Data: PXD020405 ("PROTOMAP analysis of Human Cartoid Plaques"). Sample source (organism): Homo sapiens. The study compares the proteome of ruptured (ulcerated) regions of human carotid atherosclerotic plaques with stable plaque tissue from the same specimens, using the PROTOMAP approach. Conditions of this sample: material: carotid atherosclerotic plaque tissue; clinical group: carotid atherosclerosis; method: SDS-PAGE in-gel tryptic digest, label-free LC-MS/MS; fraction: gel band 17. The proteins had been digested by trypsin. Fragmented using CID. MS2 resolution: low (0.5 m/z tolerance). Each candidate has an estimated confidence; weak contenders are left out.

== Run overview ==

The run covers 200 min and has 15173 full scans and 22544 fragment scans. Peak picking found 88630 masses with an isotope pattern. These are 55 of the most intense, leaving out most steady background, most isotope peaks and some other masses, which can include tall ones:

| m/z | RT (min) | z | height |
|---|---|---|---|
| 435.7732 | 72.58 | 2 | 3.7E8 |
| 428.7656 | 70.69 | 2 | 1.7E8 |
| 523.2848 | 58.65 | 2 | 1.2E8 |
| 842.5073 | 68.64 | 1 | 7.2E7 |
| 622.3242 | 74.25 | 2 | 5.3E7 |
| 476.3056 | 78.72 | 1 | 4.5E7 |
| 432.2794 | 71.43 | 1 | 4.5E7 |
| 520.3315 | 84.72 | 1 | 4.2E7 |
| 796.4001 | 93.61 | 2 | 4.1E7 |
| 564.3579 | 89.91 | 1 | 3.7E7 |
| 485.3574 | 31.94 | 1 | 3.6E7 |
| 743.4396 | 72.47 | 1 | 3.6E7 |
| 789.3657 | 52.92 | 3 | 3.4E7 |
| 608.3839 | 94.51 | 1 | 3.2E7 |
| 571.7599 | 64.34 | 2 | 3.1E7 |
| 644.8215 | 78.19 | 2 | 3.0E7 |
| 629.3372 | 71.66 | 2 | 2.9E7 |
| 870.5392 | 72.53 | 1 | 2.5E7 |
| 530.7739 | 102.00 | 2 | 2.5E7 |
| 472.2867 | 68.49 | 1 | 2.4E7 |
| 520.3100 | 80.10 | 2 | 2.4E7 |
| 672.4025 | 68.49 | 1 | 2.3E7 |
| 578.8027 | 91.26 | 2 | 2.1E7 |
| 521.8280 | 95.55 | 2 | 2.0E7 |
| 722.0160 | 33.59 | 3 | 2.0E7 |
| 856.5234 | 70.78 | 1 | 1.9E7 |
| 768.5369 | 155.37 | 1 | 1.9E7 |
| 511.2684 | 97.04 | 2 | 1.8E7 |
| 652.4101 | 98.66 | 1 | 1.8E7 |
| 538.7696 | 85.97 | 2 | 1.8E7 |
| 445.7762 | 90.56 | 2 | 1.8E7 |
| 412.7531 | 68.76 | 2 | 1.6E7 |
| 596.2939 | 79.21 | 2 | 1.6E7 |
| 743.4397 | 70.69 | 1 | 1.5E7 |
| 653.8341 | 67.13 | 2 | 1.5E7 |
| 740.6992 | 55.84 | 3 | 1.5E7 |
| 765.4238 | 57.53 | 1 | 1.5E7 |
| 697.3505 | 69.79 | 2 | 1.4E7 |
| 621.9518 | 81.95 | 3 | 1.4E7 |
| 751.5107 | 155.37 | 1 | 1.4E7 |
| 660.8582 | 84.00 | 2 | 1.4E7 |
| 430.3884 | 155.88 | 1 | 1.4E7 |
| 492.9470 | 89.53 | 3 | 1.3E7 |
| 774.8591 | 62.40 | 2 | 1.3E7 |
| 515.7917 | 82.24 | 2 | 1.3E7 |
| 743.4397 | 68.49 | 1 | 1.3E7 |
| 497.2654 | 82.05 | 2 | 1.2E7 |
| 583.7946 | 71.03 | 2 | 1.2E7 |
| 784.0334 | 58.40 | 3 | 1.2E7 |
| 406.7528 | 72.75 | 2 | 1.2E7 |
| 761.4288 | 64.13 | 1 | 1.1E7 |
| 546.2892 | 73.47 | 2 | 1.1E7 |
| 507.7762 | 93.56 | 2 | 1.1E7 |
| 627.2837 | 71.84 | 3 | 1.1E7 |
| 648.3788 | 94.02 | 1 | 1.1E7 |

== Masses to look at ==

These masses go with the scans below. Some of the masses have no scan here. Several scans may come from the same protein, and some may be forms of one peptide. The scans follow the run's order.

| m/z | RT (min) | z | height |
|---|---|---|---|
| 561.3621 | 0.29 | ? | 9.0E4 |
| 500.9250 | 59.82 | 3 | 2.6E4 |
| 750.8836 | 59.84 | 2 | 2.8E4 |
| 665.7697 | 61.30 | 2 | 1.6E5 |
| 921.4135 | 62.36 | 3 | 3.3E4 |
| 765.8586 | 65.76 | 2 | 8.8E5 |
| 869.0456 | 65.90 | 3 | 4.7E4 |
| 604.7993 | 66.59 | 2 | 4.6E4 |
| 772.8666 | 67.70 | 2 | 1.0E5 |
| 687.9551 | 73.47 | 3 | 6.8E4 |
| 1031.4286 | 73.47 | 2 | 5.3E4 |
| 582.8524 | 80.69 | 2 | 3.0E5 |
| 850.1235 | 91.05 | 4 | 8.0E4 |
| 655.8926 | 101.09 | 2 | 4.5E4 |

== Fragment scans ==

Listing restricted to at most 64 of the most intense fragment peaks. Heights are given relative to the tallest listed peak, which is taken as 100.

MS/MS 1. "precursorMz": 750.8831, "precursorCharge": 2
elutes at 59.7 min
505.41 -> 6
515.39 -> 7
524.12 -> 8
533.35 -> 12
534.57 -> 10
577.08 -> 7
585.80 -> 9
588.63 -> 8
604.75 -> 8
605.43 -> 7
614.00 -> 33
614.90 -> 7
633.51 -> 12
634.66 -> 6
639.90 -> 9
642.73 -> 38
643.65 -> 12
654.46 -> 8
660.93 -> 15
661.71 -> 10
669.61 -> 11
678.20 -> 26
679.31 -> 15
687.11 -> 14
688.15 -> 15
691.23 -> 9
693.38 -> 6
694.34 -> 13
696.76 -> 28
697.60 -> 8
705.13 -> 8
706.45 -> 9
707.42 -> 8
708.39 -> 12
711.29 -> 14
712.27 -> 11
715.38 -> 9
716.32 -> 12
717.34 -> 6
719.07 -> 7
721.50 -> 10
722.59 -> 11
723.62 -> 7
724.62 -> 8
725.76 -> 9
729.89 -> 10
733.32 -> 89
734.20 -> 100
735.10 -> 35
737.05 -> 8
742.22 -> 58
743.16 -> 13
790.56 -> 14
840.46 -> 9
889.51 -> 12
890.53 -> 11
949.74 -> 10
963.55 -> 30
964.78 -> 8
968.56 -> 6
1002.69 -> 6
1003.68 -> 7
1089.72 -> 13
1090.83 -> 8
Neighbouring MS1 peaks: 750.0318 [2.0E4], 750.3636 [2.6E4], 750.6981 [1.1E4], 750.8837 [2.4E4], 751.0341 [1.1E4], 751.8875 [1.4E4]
Matched peaks: 533.35 (y5), 790.56 (y7 +EK), 889.51 (y8 +V), 1002.69 (y9 +L), 1089.72 (y10 +S), 614.00 (y11²⁺ +H), 711.29 (b6), 840.46 (b7 +E), 968.56 (b8 +K), 642.73 (b11²⁺ +PFA), 515.39 (y5-H2O), 693.38 (b6-H2O), 694.34 (b6-NH3), 742.22 (p-H2O²⁺), 1090.83 (y10 13C)
Peptide candidates: {"C(cam)NHSLVEKPFAAK": "near certain"}
Source protein: Four and a half LIM domains protein 5 (FHL5, Q5TD97)

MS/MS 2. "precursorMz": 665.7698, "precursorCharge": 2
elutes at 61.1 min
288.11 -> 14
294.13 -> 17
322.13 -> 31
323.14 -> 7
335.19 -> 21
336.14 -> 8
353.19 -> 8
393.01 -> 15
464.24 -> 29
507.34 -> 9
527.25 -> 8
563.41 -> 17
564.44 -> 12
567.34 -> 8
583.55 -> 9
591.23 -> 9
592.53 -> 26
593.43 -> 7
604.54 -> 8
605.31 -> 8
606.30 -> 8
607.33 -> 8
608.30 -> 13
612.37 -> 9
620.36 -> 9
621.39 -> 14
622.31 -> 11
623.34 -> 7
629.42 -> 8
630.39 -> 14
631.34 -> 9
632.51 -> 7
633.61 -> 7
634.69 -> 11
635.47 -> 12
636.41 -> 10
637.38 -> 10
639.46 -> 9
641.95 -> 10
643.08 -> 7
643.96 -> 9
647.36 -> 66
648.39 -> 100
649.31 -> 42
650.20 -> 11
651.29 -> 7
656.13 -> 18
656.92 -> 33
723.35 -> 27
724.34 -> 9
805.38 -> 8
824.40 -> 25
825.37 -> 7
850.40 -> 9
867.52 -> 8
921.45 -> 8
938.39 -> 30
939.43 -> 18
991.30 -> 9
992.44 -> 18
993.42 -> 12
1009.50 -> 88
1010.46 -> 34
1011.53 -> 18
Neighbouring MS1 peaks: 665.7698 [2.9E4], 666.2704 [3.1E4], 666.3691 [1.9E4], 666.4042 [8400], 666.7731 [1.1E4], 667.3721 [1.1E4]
Matched peaks: 335.19 (y2 +C(cam)R), 464.24 (y3 +E), 563.41 (y4 +V), 723.35 (y5 +C(cam)), 824.40 (y6 +T), 938.39 (y7 +N), 1009.50 (y8 +A), 592.53 (y9²⁺ +C(pam)), 322.13 (b2 +FC(pam)), 507.34 (b4 +AN), 608.30 (b5 +T), 867.52 (b7 +C(cam)V), 992.44 (y8-NH3), 591.23 (b5-NH3), 850.40 (b7-NH3), 294.13 (a2), 656.92 (p-H2O²⁺), 724.34 (y5 13C), 825.37 (y6 13C), 939.43 (y7 13C), 993.42 (y8-NH3 13C), 1010.46 (y8 13C)
Peptide candidates: {"FC(pam)ANTC(cam)VEC(cam)R": "very likely"}
Source protein: Isoform 1 of Four and a half LIM domains protein 1 (FHL1, Q13642-1) (or a close relative)

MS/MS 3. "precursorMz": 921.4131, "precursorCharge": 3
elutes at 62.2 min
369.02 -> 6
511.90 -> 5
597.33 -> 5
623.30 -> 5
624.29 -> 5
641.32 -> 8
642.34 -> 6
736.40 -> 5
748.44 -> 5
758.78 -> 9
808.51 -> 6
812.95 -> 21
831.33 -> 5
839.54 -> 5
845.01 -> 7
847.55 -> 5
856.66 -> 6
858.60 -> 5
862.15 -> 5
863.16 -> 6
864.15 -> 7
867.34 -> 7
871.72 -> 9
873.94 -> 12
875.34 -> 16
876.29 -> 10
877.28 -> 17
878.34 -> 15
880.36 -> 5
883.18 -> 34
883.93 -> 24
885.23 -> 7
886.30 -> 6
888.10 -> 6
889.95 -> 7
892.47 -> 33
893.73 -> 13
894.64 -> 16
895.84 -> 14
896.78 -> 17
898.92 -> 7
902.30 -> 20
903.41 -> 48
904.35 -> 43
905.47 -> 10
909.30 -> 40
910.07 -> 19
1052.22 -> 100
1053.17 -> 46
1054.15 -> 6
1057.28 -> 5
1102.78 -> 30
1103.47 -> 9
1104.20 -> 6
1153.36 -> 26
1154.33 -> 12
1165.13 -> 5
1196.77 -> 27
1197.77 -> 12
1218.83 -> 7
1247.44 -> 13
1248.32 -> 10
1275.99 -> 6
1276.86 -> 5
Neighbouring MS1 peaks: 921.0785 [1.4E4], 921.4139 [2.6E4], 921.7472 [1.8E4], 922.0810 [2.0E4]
Matched peaks: 511.90 (y8²⁺), 847.55 (y15²⁺), 1052.22 (y19²⁺), 1102.78 (y20²⁺ +T), 1153.36 (y21²⁺ +T), 1196.77 (y22²⁺ +S), 883.18 (y25³⁺ +PGT), 812.95 (b17²⁺), 903.41 (y7-H2O), 641.32 (b7-H2O), 1247.44 (y23²⁺ or y10-H2O)
Peptide candidates: {"NPGTSTTPSQPNSAGVQDTEM(ox)GPC(cam)RR via the M+1 peak": "likely"}
Source protein: Insulin-like growth factor-binding protein 6 (IGFBP6, P24592), if the peptide is right

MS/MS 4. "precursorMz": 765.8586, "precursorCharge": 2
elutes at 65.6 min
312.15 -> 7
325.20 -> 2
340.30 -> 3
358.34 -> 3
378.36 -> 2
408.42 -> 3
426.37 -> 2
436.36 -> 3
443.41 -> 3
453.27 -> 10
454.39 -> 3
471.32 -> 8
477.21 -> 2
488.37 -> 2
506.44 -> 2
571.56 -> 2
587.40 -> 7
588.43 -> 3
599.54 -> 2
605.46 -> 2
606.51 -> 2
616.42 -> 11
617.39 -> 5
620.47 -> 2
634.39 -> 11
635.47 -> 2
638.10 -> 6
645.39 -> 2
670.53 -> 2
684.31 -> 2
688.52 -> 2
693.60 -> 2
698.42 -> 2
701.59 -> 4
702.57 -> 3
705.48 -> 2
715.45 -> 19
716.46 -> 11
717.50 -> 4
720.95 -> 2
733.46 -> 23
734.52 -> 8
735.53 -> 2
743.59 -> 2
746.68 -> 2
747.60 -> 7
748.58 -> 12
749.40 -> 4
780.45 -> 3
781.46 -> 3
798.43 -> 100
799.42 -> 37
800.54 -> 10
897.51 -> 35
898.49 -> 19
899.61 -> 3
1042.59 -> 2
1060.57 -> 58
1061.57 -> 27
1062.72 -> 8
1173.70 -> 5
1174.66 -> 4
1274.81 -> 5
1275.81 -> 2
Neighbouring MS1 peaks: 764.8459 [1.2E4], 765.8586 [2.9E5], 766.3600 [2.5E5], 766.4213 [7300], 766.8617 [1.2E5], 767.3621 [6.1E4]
Matched peaks: 312.15 (y2 +HR), 798.43 (y6), 897.51 (y7 +V), 1060.57 (y8 +Y), 1173.70 (y9 +L), 1274.81 (y10 +T), 358.34 (b4), 471.32 (b5 +L), 634.39 (b6 +Y), 733.46 (b7 +V), 684.31 (y5-NH3), 780.45 (y6-H2O), 781.46 (y6-NH3), 1042.59 (y8-H2O), 340.30 (b4-H2O), 453.27 (b5-H2O), 616.42 (b6-H2O), 715.45 (b7-H2O), 443.41 (a5), 606.51 (a6), 705.48 (a7), 635.47 (b6 13C), 734.52 (b7 13C), 799.42 (y6 13C), 898.49 (y7 13C), 1061.57 (y8 13C), 1174.66 (y9 13C), 1275.81 (y10 13C)
Peptide candidates: {"GAQTLYVPNC(cam)DHR": "near certain"}
Source protein: Insulin-like growth factor-binding protein 6 (IGFBP6, P24592)

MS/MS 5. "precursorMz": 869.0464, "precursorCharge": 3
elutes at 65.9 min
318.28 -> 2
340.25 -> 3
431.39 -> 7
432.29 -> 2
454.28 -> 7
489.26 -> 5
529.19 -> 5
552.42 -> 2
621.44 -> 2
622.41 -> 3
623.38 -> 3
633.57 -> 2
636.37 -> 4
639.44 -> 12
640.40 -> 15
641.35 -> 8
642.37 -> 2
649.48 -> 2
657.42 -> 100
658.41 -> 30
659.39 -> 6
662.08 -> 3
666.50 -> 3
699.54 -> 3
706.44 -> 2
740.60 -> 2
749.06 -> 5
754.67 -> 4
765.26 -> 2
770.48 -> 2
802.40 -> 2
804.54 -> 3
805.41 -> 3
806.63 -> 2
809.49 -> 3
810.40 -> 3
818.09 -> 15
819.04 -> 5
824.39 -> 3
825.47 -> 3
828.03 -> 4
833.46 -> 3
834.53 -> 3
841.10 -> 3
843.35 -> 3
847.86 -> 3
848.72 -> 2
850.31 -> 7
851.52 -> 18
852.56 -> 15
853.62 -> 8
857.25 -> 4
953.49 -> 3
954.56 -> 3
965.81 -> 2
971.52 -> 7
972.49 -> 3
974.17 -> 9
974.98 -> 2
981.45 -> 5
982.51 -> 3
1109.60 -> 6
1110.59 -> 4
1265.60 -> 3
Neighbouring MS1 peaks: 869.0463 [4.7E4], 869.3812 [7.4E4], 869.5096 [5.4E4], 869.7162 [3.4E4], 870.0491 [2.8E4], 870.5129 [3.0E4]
Matched peaks: 489.26 (y4), 636.37 (y5 +M(ox)), 981.45 (y8 +DTE), 1265.60 (y11 +GVQ), 818.09 (y15²⁺), 974.17 (y18²⁺ +PSQ), 971.52 (b10), 657.42 (b20³⁺), 825.47 (b9-H2O), 953.49 (b10-H2O), 972.49 (b10 13C), 982.51 (y8 13C)
Peptide candidates: {"NPGTSTTPSQPNSAGVQDTEM(ox)GPC(cam)R": "very likely"}
Source protein: Insulin-like growth factor-binding protein 6 (IGFBP6, P24592)

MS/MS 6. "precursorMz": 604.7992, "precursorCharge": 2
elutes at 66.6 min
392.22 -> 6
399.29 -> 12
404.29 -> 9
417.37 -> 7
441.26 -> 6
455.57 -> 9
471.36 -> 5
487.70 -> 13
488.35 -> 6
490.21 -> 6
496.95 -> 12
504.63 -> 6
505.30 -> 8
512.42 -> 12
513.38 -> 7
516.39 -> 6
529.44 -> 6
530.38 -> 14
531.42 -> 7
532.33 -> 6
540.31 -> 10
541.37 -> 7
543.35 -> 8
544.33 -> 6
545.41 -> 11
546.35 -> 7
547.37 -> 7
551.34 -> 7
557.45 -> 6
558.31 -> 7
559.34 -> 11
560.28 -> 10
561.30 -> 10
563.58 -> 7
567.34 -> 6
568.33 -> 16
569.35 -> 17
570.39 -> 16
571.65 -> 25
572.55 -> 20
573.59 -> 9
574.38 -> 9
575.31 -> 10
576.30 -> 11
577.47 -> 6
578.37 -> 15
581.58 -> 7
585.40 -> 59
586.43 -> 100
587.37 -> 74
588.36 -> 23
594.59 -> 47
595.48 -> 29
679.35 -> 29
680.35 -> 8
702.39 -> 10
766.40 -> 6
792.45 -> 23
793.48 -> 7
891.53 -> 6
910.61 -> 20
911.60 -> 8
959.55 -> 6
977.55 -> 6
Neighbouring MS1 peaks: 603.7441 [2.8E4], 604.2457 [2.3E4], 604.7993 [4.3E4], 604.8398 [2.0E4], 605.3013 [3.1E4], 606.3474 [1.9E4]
Matched peaks: 404.29 (y4), 578.37 (y5 +C(pam)), 679.35 (y6 +T), 792.45 (y7 +L), 891.53 (y8 +V), 496.95 (y9²⁺ +T), 417.37 (b4), 530.38 (b5 +L), 977.55 (b9), 399.29 (b4-H2O), 512.42 (b5-H2O), 959.55 (b9-H2O), 680.35 (y6 13C), 793.48 (y7 13C)
Peptide candidates: {"SETVLTC(pam)ATGR": "likely"}
Source protein: Integrin alpha-3 (ITGA3, P26006), if the peptide is right

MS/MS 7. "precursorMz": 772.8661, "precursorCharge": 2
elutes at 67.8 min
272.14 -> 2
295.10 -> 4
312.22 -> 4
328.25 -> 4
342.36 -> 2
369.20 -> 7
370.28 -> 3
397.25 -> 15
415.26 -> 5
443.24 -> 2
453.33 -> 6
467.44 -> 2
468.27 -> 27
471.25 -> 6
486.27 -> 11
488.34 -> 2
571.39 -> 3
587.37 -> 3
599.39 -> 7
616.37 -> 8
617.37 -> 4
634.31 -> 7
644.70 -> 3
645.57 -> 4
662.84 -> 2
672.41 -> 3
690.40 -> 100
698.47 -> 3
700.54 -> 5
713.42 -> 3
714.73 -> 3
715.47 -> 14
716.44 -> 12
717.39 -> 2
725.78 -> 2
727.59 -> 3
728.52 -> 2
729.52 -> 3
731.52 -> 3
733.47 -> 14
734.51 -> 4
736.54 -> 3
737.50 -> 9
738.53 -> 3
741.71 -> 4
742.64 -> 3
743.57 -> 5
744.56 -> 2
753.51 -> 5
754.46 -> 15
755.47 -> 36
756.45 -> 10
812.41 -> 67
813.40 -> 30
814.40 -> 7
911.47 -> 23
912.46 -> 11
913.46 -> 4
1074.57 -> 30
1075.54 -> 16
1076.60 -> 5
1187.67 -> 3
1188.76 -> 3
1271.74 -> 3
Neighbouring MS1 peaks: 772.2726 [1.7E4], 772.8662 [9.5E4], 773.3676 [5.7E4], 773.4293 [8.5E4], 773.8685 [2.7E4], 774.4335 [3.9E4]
Compared with scan 4, this peptide measures about 14.01 Da heavier. Shared peaks include scan 4's b5, b6, b7 and y2. Shifted by that mass: scan 4's y6 to 812.41, y7 to 911.47, y8 to 1074.57, y9 to 1187.67.
Matched peaks: 312.22 (y2 +HR), 812.41 (y6), 911.47 (y7 +V), 1074.57 (y8 +Y), 1187.67 (y9 +L), 471.25 (b5), 634.31 (b6 +Y), 733.47 (b7 +V), 1271.74 (y10-NH3), 453.33 (b5-H2O), 616.37 (b6-H2O), 443.24 (a5), 715.47 (b7-H2O or y5), 734.51 (b7 13C), 813.40 (y6 13C), 912.46 (y7 13C), 1075.54 (y8 13C), 1188.76 (y9 13C)
Peptide candidates: {"GAQTLYVPNC(pam)DHR": "likely"}
Source protein: Insulin-like growth factor-binding protein 6 (IGFBP6, P24592), if the peptide is right

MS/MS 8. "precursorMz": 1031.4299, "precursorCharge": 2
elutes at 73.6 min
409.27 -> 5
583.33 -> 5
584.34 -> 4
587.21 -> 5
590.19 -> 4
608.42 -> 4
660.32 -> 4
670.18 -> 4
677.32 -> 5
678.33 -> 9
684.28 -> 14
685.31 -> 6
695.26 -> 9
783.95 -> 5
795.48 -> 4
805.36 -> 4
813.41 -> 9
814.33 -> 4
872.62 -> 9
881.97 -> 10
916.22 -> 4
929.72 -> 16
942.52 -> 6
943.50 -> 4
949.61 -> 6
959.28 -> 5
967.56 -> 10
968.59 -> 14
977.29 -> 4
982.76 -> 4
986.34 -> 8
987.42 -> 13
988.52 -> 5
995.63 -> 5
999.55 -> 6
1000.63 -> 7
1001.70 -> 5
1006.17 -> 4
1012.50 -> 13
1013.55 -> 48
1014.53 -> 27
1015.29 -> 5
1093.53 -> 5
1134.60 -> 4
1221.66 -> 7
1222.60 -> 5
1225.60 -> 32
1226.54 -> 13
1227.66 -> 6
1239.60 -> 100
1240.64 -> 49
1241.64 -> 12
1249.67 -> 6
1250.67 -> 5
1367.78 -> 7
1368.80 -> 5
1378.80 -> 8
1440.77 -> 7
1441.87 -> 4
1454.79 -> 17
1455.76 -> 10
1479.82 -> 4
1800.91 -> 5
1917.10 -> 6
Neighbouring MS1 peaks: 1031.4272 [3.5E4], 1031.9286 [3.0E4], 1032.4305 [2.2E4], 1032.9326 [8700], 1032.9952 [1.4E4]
Matched peaks: 409.27 (y3 +FDK), 583.33 (y4 +C(pam)), 684.28 (y5 +T), 813.41 (y6 +E), 942.52 (y7 +E), 1013.55 (y8 +A), 1239.60 (y10 +PE), 1367.78 (y11 +K), 1454.79 (y12 +S), 872.62 (y14²⁺ +C(cam)E), 929.72 (y15²⁺ +N), 608.42 (b5), 695.26 (b6 +S), 1249.67 (b11), 1378.80 (b12 +E), 1479.82 (b13 +T), 1800.91 (b15 +C(pam)F), 995.63 (y8-H2O), 590.19 (b5-H2O), 677.32 (b6-H2O), 678.33 (b6-NH3), 805.36 (b7-H2O), 685.31 (y5 13C), 814.33 (y6 13C), 943.50 (y7 13C), 1014.53 (y8 13C), 1240.64 (y10 13C), 1250.67 (b11 13C), 1368.80 (y11 13C), 1455.76 (y12 13C)
Peptide candidates: {"GFNC(cam)ESKPEAEETC(pam)FDK": "very likely"}
Source protein: Fibronectin (FN1, P02751)

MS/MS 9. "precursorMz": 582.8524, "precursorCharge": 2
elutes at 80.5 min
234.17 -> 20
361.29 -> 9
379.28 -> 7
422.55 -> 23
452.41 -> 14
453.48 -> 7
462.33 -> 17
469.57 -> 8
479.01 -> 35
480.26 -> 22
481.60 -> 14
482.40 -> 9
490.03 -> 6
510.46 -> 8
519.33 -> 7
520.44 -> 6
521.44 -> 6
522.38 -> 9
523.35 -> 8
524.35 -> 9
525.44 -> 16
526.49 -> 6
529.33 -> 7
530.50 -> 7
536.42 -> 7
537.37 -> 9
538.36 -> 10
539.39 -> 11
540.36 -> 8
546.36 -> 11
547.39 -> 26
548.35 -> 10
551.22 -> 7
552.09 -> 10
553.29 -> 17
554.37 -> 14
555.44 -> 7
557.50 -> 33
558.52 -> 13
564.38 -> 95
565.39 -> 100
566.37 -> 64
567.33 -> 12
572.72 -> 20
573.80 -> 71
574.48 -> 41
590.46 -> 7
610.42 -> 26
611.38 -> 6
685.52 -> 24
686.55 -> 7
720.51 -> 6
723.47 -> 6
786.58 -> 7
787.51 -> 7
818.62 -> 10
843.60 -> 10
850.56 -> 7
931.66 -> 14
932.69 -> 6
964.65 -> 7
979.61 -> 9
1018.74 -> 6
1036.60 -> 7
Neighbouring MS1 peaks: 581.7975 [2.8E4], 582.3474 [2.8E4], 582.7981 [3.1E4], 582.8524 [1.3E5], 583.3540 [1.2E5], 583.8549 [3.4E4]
Matched peaks: 234.17 (y2 +SK), 557.50 (y5 +PLI), 685.52 (y6 +K), 786.58 (y7 +T), 843.60 (y8 +G), 422.55 (y8²⁺), 479.01 (y9²⁺ +I), 379.28 (b4), 818.62 (b8), 931.66 (b9 +I), 1018.74 (b10 +S), 539.39 (y5-H2O), 1036.60 (y10-NH3), 361.29 (b4-H2O), 462.33 (b5-H2O), 590.46 (b6-H2O), 573.80 (p-H2O²⁺), 558.52 (y5 13C), 686.55 (y6 13C), 932.69 (b9 13C)
Peptide candidates: {"(pyro)-QPIGTKPLISK": "near certain"}
Source protein: Four and a half LIM domains protein 5 (FHL5, Q5TD97)

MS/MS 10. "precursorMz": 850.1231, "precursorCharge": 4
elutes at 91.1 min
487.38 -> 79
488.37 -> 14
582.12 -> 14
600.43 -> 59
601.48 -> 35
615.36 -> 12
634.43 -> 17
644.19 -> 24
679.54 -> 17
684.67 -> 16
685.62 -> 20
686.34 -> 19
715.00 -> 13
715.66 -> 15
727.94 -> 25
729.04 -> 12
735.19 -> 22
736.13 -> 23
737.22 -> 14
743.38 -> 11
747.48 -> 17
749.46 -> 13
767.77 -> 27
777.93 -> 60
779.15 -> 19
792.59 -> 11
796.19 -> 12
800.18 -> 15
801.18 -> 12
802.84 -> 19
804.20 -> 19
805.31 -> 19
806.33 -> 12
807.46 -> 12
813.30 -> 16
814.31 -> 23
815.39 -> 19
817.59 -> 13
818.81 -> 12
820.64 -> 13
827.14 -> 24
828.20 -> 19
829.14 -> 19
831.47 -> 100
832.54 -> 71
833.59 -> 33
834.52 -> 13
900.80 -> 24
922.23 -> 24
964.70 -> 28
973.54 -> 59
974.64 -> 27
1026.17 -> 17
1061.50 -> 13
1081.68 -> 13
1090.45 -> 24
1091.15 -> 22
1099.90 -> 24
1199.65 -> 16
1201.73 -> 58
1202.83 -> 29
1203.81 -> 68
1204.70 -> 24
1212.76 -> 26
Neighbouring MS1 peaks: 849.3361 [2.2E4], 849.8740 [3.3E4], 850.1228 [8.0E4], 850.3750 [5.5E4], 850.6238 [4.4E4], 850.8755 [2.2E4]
Matched peaks: 634.43 (y6), 747.48 (y7 +L), 973.54 (y9 +PE), 487.38 (y9²⁺), 1199.65 (y11 +PE), 600.43 (y11²⁺), 777.93 (y14²⁺ +PEE), 964.70 (y18²⁺), 615.36 (b6), 686.34 (b7 +A), 743.38 (b8 +G), 800.18 (b9 +G), 1212.76 (b25²⁺), 1203.81 (b25-H2O²⁺), 974.64 (y9 13C)
Peptide candidates: {"ASDPDEAGGPEGSEAVQSGTPEEPEPELEAEASK via the M+1 peak": "very likely"}
Source protein: Nucleolar protein 3 (NOL3, O60936)

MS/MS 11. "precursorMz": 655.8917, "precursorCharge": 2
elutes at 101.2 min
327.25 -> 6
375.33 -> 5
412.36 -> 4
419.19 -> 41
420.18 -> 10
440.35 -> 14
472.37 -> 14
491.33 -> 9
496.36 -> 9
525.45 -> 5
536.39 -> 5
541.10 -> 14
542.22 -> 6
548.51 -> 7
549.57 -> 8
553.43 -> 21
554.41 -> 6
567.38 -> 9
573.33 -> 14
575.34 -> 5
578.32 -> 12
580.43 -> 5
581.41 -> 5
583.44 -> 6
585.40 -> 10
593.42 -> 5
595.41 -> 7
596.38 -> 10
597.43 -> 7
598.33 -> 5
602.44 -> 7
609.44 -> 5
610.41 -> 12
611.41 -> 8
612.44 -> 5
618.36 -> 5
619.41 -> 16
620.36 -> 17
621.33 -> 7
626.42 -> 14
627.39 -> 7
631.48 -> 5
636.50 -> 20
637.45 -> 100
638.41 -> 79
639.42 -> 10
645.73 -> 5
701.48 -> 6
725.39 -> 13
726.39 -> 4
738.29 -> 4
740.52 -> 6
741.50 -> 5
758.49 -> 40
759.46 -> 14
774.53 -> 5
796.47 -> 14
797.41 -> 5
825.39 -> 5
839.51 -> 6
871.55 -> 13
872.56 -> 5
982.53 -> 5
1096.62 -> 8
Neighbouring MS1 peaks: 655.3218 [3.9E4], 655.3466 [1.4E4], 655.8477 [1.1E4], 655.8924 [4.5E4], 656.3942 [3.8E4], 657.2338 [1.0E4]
Matched peaks: 375.33 (y3 +ISR), 472.37 (y4 +P), 573.33 (y5 +T), 701.48 (y6 +Q), 758.49 (y7 +G), 871.55 (y8 +I), 327.25 (b3 +VIN), 440.35 (b4 +L), 553.43 (b5 +I), 610.41 (b6 +G), 839.51 (b8 +QT), 740.52 (y7-H2O), 541.10 (y10-H2O²⁺), 536.39 (b5-NH3), 593.42 (b6-NH3), 412.36 (a4), 525.45 (a5), 554.41 (b5 13C), 759.46 (y7 13C), 872.56 (y8 13C)
Peptide candidates: {"VINLIGQTPISR": "near certain"}
Source protein: Ankyrin repeat and SOCS box protein 8 (ASB8, Q9H765)

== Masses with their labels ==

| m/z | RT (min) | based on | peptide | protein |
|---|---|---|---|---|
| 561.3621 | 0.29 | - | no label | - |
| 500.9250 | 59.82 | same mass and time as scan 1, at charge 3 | C(cam)NHSLVEKPFAAK | FHL5 |
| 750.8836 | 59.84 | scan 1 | C(cam)NHSLVEKPFAAK | FHL5 |
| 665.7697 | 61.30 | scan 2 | FC(pam)ANTC(cam)VEC(cam)R | FHL1 (or a close relative) |
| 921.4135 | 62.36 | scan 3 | NPGTSTTPSQPNSAGVQDTEM(ox)GPC(cam)RR via the M+1 peak (uncertain) | IGFBP6, if the peptide is right |
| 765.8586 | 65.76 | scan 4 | GAQTLYVPNC(cam)DHR | IGFBP6 |
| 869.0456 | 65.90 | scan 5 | NPGTSTTPSQPNSAGVQDTEM(ox)GPC(cam)R | IGFBP6 |
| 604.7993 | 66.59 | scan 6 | SETVLTC(pam)ATGR (uncertain) | ITGA3, if the peptide is right |
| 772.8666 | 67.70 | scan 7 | GAQTLYVPNC(pam)DHR (uncertain) | IGFBP6, if the peptide is right |
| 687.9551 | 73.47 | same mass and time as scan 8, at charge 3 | GFNC(cam)ESKPEAEETC(pam)FDK | FN1 |
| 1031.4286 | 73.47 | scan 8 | GFNC(cam)ESKPEAEETC(pam)FDK | FN1 |
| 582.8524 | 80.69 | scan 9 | (pyro)-QPIGTKPLISK | FHL5 |
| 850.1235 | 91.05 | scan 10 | ASDPDEAGGPEGSEAVQSGTPEEPEPELEAEASK via the M+1 peak | NOL3 |
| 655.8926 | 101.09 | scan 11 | VINLIGQTPISR | ASB8 |

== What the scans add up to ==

- Scans 1 and 9: 2 peptides of Four and a half LIM domains protein 5 (FHL5, Q5TD97). These scans cover residues 72-84 and 135-145 of its 284 residues.
- Scans 4 and 5: 2 peptides of Insulin-like growth factor-binding protein 6 (IGFBP6, P24592). These scans cover residues 140-164 and 181-193 of its 240 residues. Scans 3 and 7 may belong here too.